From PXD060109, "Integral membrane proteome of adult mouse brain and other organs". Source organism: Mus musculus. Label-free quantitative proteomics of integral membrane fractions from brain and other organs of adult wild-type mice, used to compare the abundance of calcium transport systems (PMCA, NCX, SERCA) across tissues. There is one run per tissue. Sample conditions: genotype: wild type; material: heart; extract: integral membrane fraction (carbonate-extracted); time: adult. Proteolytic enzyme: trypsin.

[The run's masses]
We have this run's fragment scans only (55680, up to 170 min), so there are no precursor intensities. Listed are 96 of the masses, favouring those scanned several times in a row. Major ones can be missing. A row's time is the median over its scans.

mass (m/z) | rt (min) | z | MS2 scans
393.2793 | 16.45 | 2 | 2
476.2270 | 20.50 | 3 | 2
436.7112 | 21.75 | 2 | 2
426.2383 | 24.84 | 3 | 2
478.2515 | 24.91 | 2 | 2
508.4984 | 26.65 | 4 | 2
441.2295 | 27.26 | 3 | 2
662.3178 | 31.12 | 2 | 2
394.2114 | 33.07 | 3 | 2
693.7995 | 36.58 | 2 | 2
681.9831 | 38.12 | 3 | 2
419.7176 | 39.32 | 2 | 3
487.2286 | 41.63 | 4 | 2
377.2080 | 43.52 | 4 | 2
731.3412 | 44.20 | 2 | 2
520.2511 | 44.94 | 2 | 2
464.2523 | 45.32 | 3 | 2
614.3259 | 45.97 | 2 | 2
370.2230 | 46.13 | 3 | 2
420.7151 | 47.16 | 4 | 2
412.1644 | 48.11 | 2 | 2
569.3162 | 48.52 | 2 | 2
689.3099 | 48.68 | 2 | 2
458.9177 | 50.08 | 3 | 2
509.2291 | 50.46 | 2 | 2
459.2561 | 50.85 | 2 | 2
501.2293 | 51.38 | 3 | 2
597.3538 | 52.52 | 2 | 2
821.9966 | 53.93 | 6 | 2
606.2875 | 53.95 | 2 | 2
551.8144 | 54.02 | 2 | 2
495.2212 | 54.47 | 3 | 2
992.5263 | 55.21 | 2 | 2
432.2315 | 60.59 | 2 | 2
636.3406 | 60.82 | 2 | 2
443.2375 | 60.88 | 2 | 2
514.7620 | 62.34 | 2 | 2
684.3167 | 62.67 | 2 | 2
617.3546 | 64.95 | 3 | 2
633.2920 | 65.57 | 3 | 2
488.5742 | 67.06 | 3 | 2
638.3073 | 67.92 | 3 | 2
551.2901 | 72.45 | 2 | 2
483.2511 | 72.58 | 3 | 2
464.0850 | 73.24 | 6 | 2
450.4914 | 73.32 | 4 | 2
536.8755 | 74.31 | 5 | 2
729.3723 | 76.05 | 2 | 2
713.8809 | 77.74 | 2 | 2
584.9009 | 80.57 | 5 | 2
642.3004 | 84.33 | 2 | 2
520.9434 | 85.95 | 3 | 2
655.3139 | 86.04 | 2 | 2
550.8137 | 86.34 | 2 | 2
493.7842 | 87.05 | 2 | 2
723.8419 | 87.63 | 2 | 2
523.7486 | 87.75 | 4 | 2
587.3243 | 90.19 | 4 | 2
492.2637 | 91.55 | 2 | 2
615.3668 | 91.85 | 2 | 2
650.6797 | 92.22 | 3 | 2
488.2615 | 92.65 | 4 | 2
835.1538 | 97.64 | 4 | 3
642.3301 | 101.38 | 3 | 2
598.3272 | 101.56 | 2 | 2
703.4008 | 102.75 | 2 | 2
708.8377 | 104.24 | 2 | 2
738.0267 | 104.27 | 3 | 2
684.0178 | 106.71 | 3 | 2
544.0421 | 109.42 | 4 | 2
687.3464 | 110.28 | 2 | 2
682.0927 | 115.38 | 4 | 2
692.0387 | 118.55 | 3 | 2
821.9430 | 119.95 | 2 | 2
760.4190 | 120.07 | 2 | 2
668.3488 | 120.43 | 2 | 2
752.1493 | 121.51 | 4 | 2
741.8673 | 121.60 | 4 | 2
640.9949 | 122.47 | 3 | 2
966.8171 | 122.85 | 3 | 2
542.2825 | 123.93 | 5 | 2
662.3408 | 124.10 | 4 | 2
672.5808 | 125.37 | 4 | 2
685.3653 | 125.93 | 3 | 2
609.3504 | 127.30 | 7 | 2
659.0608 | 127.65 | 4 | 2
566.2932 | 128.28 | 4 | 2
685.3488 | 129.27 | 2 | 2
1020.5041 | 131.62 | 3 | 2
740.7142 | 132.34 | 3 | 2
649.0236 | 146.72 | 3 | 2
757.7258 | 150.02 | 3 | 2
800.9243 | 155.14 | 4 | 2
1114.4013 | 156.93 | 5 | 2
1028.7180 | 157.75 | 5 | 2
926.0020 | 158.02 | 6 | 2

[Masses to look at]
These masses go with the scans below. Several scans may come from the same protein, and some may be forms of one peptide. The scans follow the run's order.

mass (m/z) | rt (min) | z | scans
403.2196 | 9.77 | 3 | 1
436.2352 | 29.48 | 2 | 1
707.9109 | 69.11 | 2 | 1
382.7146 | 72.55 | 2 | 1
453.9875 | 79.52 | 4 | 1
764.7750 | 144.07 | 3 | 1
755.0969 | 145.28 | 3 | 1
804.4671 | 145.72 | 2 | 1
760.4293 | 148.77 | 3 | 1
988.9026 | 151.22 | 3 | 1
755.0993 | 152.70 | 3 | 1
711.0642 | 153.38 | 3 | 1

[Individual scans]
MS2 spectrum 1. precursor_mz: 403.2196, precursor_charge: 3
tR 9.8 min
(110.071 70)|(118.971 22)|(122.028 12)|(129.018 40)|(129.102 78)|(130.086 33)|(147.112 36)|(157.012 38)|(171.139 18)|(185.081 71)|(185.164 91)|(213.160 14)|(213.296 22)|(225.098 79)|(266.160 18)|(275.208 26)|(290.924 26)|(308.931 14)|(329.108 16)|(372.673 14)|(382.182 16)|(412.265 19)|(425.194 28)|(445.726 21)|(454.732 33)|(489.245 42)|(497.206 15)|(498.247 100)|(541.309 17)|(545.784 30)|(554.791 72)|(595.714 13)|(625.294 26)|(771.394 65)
Peptide: VLSHTEEHKK (prob. 99%)
Protein: Very-long-chain (3R)-3-hydroxyacyl-CoA dehydratase 2 (Hacd2, Q9D3B1)
Labelled peaks:
ion	m/z
imm. H	110.07
y1-H2O	129.10
y1-NH3	130.09
y1	147.11
a2	185.16
b2	213.16
internal SH	225.10
internal HK	266.16
y2	275.21
y3	412.27
y7-H2O^2	445.73
y7^2	454.73
y8-H2O^2	489.25
y8^2	498.25
y4	541.31
y9-H2O^2	545.78
y9^2	554.79
y6	771.39

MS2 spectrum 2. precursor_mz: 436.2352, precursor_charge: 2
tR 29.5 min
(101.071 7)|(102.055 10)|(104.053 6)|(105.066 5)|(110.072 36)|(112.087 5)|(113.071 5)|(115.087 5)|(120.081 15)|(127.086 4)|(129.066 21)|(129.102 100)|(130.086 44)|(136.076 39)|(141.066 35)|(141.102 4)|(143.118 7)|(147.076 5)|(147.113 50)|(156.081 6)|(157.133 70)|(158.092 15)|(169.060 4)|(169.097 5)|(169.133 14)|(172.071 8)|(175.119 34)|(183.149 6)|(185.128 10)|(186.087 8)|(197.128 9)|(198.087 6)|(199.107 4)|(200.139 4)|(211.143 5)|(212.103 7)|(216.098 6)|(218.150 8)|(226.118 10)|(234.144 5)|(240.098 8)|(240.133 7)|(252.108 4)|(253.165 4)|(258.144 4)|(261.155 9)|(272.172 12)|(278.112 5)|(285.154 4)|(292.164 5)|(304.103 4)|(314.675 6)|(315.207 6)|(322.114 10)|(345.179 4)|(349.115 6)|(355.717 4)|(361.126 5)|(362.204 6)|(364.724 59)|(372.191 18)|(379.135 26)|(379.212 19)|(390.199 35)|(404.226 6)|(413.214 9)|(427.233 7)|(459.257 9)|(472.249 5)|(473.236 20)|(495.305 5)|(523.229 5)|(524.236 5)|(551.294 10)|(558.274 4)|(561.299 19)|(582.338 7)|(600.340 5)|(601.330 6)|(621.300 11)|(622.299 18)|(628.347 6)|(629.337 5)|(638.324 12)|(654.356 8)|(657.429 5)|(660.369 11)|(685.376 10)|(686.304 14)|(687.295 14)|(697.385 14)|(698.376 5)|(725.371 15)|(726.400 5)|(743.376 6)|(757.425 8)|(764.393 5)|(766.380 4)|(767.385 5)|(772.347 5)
Peptide: (+27.99)-DLRPAGSK (prob. 90%)
Protein: Very-long-chain enoyl-CoA reductase (Tecr, Q9CY27)
Labelled peaks:
ion	m/z
imm. R-NH3	112.09
y1-H2O	129.10
y1-NH3	130.09
y1	147.11
y2	234.14
y4-NH3	345.18
y7-H2O^2	355.72
y4	362.20
y7^2	364.72
b3	413.21
precursor-H2O^2	427.23
y5	459.26
b6-NH3	621.30
b6	638.32

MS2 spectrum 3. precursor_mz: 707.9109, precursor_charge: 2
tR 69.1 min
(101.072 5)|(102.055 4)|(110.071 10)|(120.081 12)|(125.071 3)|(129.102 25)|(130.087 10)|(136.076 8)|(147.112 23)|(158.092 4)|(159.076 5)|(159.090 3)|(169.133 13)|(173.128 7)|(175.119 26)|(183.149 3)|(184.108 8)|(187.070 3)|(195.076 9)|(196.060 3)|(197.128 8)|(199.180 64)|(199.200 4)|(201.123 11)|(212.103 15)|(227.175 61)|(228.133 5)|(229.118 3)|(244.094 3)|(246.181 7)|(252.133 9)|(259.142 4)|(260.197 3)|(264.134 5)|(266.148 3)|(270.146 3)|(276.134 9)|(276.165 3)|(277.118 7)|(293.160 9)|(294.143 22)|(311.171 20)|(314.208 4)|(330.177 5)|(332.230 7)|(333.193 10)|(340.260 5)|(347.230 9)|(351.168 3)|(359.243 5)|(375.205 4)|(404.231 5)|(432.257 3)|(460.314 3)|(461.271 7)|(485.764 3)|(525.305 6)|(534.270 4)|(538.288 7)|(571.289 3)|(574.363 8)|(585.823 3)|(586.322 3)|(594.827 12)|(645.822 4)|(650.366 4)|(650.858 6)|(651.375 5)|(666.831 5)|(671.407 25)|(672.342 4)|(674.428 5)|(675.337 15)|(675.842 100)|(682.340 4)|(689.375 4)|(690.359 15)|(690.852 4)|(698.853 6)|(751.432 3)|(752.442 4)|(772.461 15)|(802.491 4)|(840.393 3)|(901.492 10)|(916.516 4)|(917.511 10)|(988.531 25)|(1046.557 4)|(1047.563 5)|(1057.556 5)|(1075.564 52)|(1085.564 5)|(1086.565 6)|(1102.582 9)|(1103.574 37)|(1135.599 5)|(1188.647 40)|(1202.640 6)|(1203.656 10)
Peptide: LLLSSETPIEGKK (prob. 99%)
Protein: Adipocyte plasma membrane-associated protein (Apmap, Q9D7N9)
Labelled peaks:
ion	m/z
imm. E	102.06
y1-H2O	129.10
y1-NH3	130.09
y1	147.11
a2	199.18
b2	227.18
internal LLS	314.21
y3	332.23
b3	340.26
y4	461.27
y9-H2O^2	485.76
internal PIEGK	525.31
y10^2	538.29
y5	574.36
y11-H2O^2	585.82
y11-NH3^2	586.32
y11^2	594.83
y12^2	651.38
y6	671.41
y7	772.46
y8	901.49
y9	988.53
y10-H2O	1057.56
y10	1075.56
y11	1188.65

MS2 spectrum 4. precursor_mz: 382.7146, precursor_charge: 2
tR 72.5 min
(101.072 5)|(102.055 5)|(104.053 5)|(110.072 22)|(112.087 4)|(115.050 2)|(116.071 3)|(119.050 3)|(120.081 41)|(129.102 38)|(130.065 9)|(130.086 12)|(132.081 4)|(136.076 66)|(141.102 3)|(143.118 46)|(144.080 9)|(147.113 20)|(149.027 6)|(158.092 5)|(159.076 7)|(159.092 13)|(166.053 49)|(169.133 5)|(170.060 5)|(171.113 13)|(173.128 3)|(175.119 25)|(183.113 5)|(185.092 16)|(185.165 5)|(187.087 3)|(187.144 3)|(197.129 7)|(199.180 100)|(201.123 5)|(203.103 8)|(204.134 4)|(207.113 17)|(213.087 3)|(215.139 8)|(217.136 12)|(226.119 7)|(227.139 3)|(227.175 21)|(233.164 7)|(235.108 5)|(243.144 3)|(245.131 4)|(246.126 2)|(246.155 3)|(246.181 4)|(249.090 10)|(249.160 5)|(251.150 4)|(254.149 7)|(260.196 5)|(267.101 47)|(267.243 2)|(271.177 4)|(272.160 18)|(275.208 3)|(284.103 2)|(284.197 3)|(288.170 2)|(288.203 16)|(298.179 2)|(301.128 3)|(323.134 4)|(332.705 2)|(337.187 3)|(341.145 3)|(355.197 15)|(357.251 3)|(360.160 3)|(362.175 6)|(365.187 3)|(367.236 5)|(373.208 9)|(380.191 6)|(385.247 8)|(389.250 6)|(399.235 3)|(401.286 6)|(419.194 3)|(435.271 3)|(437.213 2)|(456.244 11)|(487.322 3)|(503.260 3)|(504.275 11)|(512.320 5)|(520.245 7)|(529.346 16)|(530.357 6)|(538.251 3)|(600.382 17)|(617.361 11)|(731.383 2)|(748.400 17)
Peptide: LITGLTM(+15.99) (prob. 55%); or LLTGLTM(+15.99) (prob. 20%); or another sequence or form (prob. 25%)
These differ only by I and L, which have the same mass.
Protein: NADH-ubiquinone oxidoreductase chain 4 (Mtnd4, P03911) (or a close relative), if the peptide is right
Labelled peaks, taking the likeliest candidate:
ion	m/z
y1-CH4SO	102.06
imm. M	104.05
y1	166.05
a2	199.18
y2-CH4SO	203.10
b2	227.18
y2-H2O	249.09
internal ITG-H2O	254.15
y2	267.10
internal ITG	272.16
a4	357.25
y3-H2O	362.18
b4-H2O	367.24
y4-CH4SO	373.21
y3	380.19
b4	385.25
y4-H2O	419.19
y4	437.21
y5-H2O	520.25
y5	538.25

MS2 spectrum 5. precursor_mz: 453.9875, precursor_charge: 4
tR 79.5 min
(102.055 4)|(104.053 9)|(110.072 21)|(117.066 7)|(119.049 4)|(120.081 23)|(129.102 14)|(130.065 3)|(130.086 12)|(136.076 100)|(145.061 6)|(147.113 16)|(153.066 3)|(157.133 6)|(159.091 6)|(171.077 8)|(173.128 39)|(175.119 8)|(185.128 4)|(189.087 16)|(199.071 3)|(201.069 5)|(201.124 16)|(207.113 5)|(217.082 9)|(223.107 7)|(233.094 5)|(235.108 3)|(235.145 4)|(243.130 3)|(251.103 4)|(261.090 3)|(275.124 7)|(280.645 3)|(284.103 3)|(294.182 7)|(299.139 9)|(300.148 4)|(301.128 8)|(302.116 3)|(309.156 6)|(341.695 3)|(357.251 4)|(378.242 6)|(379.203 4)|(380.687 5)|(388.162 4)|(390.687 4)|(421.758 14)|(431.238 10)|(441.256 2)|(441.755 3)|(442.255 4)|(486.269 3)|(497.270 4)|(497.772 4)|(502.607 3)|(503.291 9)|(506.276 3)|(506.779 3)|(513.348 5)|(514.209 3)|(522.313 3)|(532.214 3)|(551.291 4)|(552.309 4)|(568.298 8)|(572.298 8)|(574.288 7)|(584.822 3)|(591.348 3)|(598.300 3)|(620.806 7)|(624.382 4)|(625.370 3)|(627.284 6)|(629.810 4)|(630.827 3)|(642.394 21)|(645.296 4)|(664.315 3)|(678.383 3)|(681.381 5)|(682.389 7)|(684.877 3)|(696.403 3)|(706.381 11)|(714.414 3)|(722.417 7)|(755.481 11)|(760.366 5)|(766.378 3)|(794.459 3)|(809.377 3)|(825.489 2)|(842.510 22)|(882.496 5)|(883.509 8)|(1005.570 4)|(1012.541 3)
Peptide: GSYHSLYYSIERPLK (prob. 99%)
Protein: Very-long-chain (3R)-3-hydroxyacyl-CoA dehydratase 2 (Hacd2, Q9D3B1)
Labelled peaks:
ion	m/z
imm. E	102.06
imm. H	110.07
a2	117.07
y1-H2O	129.10
y1-NH3	130.09
imm. Y	136.08
b2	145.06
y1	147.11
y3	357.25
y6^2	378.24
internal SYH	388.16
y7^2	421.76
internal SIER	486.27
y12^3	502.61
y8^2	503.29
y4	513.35
b5-H2O	514.21
b5	532.21
y9^2	584.82
y5-H2O	624.38
y5-NH3	625.37
b6-H2O	627.28
y5	642.39
b6	645.30
y11^2	684.88
y6	755.48
y7-NH3	825.49
y7	842.51
y8	1005.57

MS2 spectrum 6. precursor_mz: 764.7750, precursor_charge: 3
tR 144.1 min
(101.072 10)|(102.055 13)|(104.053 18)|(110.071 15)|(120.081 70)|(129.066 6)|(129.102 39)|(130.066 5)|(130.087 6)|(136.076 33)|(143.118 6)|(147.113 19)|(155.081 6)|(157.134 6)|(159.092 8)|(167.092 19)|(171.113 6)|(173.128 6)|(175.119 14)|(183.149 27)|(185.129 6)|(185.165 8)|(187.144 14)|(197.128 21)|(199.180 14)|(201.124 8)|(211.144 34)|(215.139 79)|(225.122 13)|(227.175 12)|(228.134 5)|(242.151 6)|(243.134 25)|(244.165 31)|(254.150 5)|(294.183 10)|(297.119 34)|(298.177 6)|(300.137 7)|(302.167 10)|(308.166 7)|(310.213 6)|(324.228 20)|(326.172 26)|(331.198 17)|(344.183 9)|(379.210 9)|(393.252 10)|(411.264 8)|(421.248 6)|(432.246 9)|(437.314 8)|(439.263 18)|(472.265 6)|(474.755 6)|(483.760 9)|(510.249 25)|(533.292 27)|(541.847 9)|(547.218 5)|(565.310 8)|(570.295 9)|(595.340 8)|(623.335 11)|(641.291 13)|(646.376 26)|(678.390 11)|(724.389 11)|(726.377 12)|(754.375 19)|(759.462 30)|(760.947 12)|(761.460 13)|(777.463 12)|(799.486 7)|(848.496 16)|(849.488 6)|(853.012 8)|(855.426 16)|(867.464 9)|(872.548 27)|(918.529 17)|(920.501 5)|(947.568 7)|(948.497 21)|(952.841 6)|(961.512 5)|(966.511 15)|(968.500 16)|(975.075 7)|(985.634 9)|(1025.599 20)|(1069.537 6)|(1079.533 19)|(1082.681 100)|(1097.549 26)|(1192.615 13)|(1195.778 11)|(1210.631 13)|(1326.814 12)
Peptide: ELTLMALH(+57.02)MIPLILLTTSPK (prob. 90%)
Protein: NADH-ubiquinone oxidoreductase chain 4 (Mtnd4, P03911)
Labelled peaks:
ion	m/z
a1	102.06
imm. M	104.05
imm. H	110.07
y1-H2O	129.10
y1-NH3	130.09
y1	147.11
internal AL-CO	157.13
internal IP-CO	183.15
internal AL	185.13
internal LI-CO	199.18
internal IP	211.14
a2	215.14
b2-H2O	225.12
internal LI	227.18
b2	243.13
y2	244.17
internal IPL	324.23
b3-H2O	326.17
y3	331.20
b3	344.18
internal ALH(+57.02)	379.21
y4	432.25
internal IPLI	437.31
b4-H2O	439.26
b8-H2O^2	474.76
b8^2	483.76
internal MALH(+57.02)	510.25
y5	533.29
y10^2	541.85
b5-H2O	570.30
y6	646.38
y7	759.46
y13^2	760.95
y15^2	853.01
y8	872.55
y16^2	918.53
b8-H2O	948.50
b8	966.51
y17^2	975.08
y9	985.63
y18^2	1025.60
b9-H2O	1079.53
y10	1082.68
b9	1097.55
b10-H2O	1192.62
y11	1195.78
b10	1210.63
y12	1326.81

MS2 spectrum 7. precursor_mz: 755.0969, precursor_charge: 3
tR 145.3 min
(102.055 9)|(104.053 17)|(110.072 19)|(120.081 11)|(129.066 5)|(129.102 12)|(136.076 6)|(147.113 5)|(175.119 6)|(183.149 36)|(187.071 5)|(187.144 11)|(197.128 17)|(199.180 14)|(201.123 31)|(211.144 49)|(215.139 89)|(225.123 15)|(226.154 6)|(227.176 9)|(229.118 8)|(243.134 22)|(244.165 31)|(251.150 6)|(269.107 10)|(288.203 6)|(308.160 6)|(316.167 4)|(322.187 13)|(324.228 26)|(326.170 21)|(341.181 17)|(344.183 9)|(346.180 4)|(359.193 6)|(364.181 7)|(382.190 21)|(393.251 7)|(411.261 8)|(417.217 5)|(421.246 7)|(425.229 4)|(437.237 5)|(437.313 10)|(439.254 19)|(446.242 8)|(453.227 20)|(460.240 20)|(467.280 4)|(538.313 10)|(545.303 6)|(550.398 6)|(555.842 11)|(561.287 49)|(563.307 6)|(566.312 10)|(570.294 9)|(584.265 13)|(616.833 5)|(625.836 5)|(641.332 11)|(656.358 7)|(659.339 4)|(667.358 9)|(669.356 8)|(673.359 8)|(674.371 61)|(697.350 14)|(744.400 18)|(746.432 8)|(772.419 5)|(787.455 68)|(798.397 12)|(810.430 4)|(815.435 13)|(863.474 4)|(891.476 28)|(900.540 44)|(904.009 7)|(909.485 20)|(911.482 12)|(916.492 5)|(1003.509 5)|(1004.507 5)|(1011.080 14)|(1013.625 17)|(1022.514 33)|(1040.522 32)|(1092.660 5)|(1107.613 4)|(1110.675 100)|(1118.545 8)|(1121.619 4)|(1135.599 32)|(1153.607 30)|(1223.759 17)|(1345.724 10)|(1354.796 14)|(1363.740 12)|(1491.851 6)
Compared with scan 6, the neutral mass is about 29.03 Da lighter. The peaks in common include scan 6's b2, b3, y1 and y2. Moved by the same mass, divided by the ion's charge: scan 6's y13^2 to 746.43, y16^2 to 904.01, y18^2 to 1011.08.
Peptide: ELTLMALHMIPLILLTTS(+27.99)PK (prob. 90%)
Protein: NADH-ubiquinone oxidoreductase chain 4 (Mtnd4, P03911)
Labelled peaks:
ion	m/z
a1	102.06
imm. M	104.05
imm. H	110.07
y1-H2O	129.10
y1	147.11
internal IP-CO	183.15
internal LI-CO	199.18
internal IP	211.14
a2	215.14
b2-H2O	225.12
y2-H2O	226.15
internal LI	227.18
b2	243.13
y2	244.17
internal LH	251.15
internal HM	269.11
internal LMA	316.17
internal ALH	322.19
internal IPL	324.23
b3-H2O	326.17
y3-H2O	341.18
b3	344.18
internal TLM	346.18
y3	359.19
internal LHM	382.19
internal TLMA	417.22
internal IPLI	437.31
b4-H2O	439.25
b8-H2O^2	446.24
internal MALH	453.23
y4	460.24
internal PLILL	550.40
y10^2	555.84
y5	561.29
b5-H2O	570.29
b11-H2O^2	616.83
b11^2	625.84
b6-H2O	641.33
y6-H2O	656.36
b6	659.34
y6	674.37
y13^2	746.43
b7	772.42
y7	787.46
b8-H2O	891.48
y8	900.54
y16^2	904.01
b8	909.49
y18^2	1011.08
y9	1013.63
b9-H2O	1022.51
b9	1040.52
y10-H2O	1092.66
y10	1110.68
b10-H2O	1135.60
b10	1153.61
y11	1223.76
b12-H2O	1345.72
y12	1354.80
b12	1363.74
y13	1491.85

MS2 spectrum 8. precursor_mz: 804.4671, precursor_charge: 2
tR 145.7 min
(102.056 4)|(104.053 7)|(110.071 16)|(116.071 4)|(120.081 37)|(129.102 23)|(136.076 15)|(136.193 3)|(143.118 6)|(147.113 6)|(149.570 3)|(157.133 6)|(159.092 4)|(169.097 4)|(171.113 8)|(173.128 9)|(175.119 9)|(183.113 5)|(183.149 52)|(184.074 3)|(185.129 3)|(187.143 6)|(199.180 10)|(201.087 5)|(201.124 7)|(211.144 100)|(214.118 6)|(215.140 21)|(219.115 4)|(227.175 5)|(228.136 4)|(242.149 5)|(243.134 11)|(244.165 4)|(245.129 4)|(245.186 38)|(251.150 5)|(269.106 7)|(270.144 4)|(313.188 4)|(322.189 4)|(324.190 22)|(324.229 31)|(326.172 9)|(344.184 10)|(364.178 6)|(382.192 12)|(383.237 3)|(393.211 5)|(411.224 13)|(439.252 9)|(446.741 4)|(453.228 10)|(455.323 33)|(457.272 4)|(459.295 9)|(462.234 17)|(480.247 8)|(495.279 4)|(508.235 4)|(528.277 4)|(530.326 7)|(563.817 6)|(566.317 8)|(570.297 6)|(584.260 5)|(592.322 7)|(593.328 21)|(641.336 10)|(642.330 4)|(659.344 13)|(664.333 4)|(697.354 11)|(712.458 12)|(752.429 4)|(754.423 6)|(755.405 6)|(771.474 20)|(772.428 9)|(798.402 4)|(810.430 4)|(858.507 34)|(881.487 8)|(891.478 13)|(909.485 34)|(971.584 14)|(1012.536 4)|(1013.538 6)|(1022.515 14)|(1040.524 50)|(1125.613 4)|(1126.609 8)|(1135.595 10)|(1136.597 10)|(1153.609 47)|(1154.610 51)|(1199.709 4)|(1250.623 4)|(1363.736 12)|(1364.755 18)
Against scan 7, this peptide measures about 655.35 Da lighter. Shared peaks include that scan's b2, b3, b6, b7, b8, b9, b10 and b12. Shifted by that mass: that scan's y8 to 245.19 (y2 here), y10 to 455.32 (y4 here).
Peptide: ELTLMALHMIPLIL (prob. 99%)
Protein: NADH-ubiquinone oxidoreductase chain 4 (Mtnd4, P03911)
Labelled peaks:
ion	m/z
a1	102.06
imm. M	104.05
imm. H	110.07
a2	215.14
y2-H2O	227.18
b2	243.13
y2	245.19
internal ALH	322.19
internal IPL	324.23
b3-H2O	326.17
b3	344.18
internal LHM	382.19
b4-H2O	439.25
internal MALH	453.23
y4	455.32
b5-H2O	570.30
b6-H2O	641.34
b6	659.34
b7-H2O	754.42
b7	772.43
a8	881.49
b8-H2O	891.48
b8	909.49
a9	1012.54
b9-H2O	1022.52
b9	1040.52
a10	1125.61
b10-H2O	1135.60
b10-H2O iso1	1136.60
b10	1153.61
b10 iso1	1154.61
b12	1363.74

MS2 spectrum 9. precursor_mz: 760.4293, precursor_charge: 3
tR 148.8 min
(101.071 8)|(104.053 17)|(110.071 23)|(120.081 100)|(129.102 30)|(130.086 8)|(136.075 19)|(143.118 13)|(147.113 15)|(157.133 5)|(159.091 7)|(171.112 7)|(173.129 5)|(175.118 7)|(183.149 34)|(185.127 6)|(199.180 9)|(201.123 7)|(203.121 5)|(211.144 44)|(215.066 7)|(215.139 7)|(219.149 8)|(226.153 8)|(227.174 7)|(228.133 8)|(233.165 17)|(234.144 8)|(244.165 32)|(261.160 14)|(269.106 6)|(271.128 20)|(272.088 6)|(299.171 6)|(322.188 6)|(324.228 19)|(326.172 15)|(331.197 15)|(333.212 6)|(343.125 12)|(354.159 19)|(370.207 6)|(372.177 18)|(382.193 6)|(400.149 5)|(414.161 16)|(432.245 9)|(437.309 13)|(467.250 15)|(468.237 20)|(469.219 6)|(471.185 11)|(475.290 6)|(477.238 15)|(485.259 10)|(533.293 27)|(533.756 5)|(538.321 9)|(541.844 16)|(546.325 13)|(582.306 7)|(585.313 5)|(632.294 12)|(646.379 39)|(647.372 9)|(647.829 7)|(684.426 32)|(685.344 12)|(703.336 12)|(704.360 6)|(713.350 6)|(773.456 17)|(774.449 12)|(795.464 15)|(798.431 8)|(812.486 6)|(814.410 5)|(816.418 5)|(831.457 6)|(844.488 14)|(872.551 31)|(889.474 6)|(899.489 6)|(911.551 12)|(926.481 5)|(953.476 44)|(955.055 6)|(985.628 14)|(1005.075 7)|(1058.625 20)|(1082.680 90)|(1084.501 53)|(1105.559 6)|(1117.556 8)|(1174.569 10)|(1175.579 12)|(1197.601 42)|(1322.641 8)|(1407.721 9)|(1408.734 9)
Relative to scan 6, the neutral mass is about 13.04 Da lighter. The peaks in common include that scan's y3, y4, y5, y6, y8, y9, y10 and y10^2. Shifted by that mass, divided by the ion's charge: that scan's b8 to 953.48, b8^2 to 477.24, b9 to 1084.50, b10 to 1197.60.
Peptide: (+27.99)-ELTLM(+15.99)ALHMIPLILLTTSPK (prob. 90%)
Protein: NADH-ubiquinone oxidoreductase chain 4 (Mtnd4, P03911)
Labelled peaks:
ion	m/z
imm. M	104.05
imm. H	110.07
y1-H2O	129.10
y1-NH3	130.09
y1	147.11
internal AL-CO	157.13
internal IP-CO	183.15
internal AL	185.13
internal LI-CO	199.18
internal IP	211.14
internal LT	215.14
y2-H2O	226.15
internal LI	227.17
y2	244.17
internal HM	269.11
b2	271.13
internal ALH	322.19
internal IPL	324.23
y3	331.20
b3	372.18
internal LHM	382.19
y4	432.25
internal IPLI	437.31
b4-H2O	467.25
b8-H2O^2	468.24
internal M(+15.99)ALH	469.22
b8^2	477.24
b4	485.26
y5	533.29
b9-H2O^2	533.76
y10^2	541.84
b5	632.29
y6	646.38
b11^2	647.83
b6	703.34
b7	816.42
y8	872.55
b8-CH4SO	889.47
b8	953.48
y9	985.63
y18^2	1005.08
y10	1082.68
b9	1084.50
b10	1197.60
b12	1407.72
b12 iso1	1408.73

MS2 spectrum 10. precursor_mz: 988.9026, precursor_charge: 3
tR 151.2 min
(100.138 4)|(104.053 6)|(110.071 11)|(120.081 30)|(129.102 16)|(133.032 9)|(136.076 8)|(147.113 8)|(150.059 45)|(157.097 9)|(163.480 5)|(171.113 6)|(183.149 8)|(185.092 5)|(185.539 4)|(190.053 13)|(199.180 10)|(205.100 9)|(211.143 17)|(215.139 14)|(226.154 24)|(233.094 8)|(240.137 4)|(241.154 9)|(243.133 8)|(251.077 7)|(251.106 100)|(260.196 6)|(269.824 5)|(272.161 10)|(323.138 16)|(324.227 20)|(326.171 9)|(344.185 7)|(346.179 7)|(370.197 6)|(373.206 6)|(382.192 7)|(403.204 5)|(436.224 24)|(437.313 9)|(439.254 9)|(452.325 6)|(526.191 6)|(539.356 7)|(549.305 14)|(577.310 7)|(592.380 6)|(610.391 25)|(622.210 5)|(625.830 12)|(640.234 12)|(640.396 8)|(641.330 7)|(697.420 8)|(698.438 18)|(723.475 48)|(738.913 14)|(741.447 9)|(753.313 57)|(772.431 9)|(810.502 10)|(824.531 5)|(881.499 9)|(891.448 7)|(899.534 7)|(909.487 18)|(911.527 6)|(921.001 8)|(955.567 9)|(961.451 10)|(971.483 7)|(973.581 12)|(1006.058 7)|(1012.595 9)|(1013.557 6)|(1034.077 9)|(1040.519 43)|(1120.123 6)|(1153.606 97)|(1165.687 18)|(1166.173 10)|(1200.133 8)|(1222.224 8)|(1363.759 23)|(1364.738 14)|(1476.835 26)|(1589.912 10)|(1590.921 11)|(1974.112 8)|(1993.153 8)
Against scan 8, the neutral mass is about 1356.77 Da heavier. Recurring here: that scan's b2, b3, b7, b8, b9, b10 and b12.
Peptide: ELTLMALHMIPLILLTTSPKLITGLTM (prob. 98%)
Protein: NADH-ubiquinone oxidoreductase chain 4 (Mtnd4, P03911)
Labelled peaks:
ion	m/z
imm. M	104.05
imm. H	110.07
y1	150.06
internal SP-CO	157.10
internal GL	171.11
internal IP-CO	183.15
internal SP	185.09
internal IP	211.14
a2	215.14
internal PK	226.15
y2-H2O	233.09
b2	243.13
y2	251.11
internal ITG	272.16
internal IPL	324.23
b3-H2O	326.17
b3	344.19
y3-H2O	346.18
internal TGLT	373.21
internal LHM	382.19
y4-H2O	403.20
internal IPLI	437.31
b4-H2O	439.25
internal PKLI	452.33
b10^2	577.31
internal PKLITG	610.39
b11^2	625.83
b6-H2O	641.33
b13^2	738.91
b7	772.43
b8	909.49
y9-H2O	955.57
y9	973.58
b9	1040.52
b10	1153.61
b21^2	1165.69
b22^2	1222.22
b12	1363.76
b13	1476.84
b14	1589.91
b14 iso1	1590.92
b18-H2O	1974.11

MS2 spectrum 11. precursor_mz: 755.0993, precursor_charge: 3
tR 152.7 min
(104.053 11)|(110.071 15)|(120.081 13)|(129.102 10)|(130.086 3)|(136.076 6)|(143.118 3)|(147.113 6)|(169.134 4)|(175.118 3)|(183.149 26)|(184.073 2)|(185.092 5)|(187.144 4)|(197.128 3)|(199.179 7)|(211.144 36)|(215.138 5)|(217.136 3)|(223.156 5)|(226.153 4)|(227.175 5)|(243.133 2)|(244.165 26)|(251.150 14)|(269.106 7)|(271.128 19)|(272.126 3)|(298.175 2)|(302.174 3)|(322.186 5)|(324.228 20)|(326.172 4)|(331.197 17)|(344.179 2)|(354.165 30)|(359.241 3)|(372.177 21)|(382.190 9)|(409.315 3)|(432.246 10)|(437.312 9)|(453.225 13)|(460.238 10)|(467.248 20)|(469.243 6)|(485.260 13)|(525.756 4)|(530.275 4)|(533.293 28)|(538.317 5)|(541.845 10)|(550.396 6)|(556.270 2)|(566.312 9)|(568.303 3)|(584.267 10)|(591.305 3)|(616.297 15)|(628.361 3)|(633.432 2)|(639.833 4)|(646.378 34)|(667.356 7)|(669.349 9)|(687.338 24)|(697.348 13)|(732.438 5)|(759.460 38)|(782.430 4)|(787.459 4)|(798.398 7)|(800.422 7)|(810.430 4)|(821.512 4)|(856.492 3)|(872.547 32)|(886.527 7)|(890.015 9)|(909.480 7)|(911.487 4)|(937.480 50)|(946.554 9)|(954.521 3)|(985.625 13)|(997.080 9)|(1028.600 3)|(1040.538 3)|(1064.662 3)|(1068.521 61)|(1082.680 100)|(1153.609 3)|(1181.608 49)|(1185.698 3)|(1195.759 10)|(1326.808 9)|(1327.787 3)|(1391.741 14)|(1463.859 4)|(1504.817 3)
Compared with scan 9, this peptide measures about 15.99 Da lighter. The peaks in common include that scan's y3, y4, y5, y6, y8, y9, y10 and y10^2. Shifted by that mass, divided by the ion's charge: scan 9's b5 to 616.30, b6 to 687.34, b7 to 800.42, b8 to 937.48, b8^2 to 469.24.
Peptide: (+27.99)-ELTLMALHMIPLILLTTSPK (prob. 90%)
Protein: NADH-ubiquinone oxidoreductase chain 4 (Mtnd4, P03911)
Labelled peaks:
ion	m/z
imm. M	104.05
imm. H	110.07
y1-H2O	129.10
y1-NH3	130.09
y1	147.11
internal IP-CO	183.15
internal SP	185.09
internal LT-CO	187.14
internal LT-H2O	197.13
internal LI-CO	199.18
internal IP	211.14
internal LT	215.14
internal LH-CO	223.16
y2-H2O	226.15
internal LI	227.18
a2	243.13
y2	244.17
internal LH	251.15
internal HM	269.11
b2	271.13
internal ALH	322.19
internal IPL	324.23
y3	331.20
a3	344.18
b3-H2O	354.17
b3	372.18
internal LHM	382.19
y4	432.25
internal IPLI	437.31
internal MALH	453.23
b8-H2O^2	460.24
b4-H2O	467.25
b8^2	469.24
b4	485.26
b9-H2O^2	525.76
y5	533.29
y10^2	541.85
internal PLILL	550.40
b10^2	591.31
b5	616.30
y6-H2O	628.36
b11^2	639.83
y6	646.38
b6	687.34
y13^2	732.44
y7	759.46
b7	800.42
y8	872.55
y16^2	890.02
a8	909.48
b8	937.48
y17^2	946.55
y9	985.63
y18^2	997.08
y10-H2O	1064.66
b9	1068.52
y10	1082.68
a10	1153.61
b10	1181.61
y11	1195.76
y12	1326.81
b12	1391.74
y13	1463.86
b13	1504.82

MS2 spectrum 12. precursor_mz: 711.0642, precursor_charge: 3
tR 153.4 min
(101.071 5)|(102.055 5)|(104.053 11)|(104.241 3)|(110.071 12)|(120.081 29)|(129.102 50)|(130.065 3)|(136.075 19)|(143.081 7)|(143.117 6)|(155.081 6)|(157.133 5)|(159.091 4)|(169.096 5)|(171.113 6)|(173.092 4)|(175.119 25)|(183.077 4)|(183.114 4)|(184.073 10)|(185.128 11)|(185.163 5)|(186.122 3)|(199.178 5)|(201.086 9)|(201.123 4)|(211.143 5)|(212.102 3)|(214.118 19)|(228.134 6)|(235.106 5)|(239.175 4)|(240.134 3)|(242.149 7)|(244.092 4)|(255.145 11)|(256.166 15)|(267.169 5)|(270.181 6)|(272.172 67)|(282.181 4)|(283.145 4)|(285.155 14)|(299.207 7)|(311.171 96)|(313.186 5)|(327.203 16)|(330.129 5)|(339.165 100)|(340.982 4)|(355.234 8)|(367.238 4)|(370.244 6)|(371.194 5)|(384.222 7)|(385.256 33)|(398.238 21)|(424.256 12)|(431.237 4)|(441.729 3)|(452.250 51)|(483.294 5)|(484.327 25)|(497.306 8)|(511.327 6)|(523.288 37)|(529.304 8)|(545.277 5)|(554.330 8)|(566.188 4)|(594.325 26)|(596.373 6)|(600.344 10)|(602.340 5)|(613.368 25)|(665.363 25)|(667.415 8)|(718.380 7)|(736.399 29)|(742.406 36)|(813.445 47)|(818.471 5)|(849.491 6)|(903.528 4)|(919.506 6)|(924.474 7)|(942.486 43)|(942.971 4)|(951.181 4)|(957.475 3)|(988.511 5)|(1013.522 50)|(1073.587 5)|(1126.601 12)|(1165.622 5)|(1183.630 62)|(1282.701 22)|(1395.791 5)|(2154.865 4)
Peptide: (-17.03)-QAGVLAAAALVGLAEAEEVLPR (prob. 99%)
Protein: L-threonine aldolase (Tha1, Q6XPS7)
Labelled peaks:
ion	m/z
imm. Q	101.07
imm. E	102.06
internal AA	143.08
internal GL-CO	143.12
a2	155.08
internal LA-CO	157.13
internal GL	171.11
internal AE-CO	173.09
y1	175.12
b2	183.08
internal LA	185.13
internal AE	201.09
internal LP	211.14
a3	212.10
internal AAA	214.12
internal AGV	228.13
internal GLA	242.15
y2-NH3	255.15
internal LAA	256.17
internal GVL	270.18
y2	272.17
internal AAAA	285.16
a4	311.17
internal LAAA	327.20
internal EAE	330.13
b4	339.17
internal VLAA	355.23
internal GLAE	371.19
y3	385.26
a5	424.26
b5	452.25
y4	484.33
b6	523.29
b7	594.33
y5	613.37
b8	665.36
b9-H2O	718.38
b9	736.40
y6	742.41
y7	813.45
b10	849.49
y8-H2O	924.47
y8	942.49
y9	1013.52
y10	1126.60
y11-H2O	1165.62
y11	1183.63
y12	1282.70
y13	1395.79

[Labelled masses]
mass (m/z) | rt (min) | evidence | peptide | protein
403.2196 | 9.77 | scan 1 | VLSHTEEHKK | Hacd2
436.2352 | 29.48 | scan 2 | (+27.99)-DLRPAGSK | Tecr
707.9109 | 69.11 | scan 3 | LLLSSETPIEGKK | Apmap
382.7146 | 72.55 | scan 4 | LITGLTM(+15.99) (uncertain) | Mtnd4 (or a close relative), if the peptide is right
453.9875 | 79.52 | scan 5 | GSYHSLYYSIERPLK | Hacd2
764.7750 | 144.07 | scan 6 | ELTLMALH(+57.02)MIPLILLTTSPK | Mtnd4
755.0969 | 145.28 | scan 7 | ELTLMALHMIPLILLTTS(+27.99)PK | Mtnd4
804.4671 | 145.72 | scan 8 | ELTLMALHMIPLIL | Mtnd4
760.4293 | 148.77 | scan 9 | (+27.99)-ELTLM(+15.99)ALHMIPLILLTTSPK | Mtnd4
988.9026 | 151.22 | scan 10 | ELTLMALHMIPLILLTTSPKLITGLTM | Mtnd4
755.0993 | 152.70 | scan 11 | (+27.99)-ELTLMALHMIPLILLTTSPK | Mtnd4
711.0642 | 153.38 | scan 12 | (-17.03)-QAGVLAAAALVGLAEAEEVLPR | Tha1

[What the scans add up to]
- Scans 1 and 5: 2 peptides of Very-long-chain (3R)-3-hydroxyacyl-CoA dehydratase 2 (Hacd2, Q9D3B1). These scans cover residues 68-82 and 243-252 of its 254 residues.
- Scans 6, 7, 8, 9, 10 and 11: 3 peptides of NADH-ubiquinone oxidoreductase chain 4 (Mtnd4, P03911). These scans cover residues 433-459 of its 459 residues. Scan 4 may belong here too.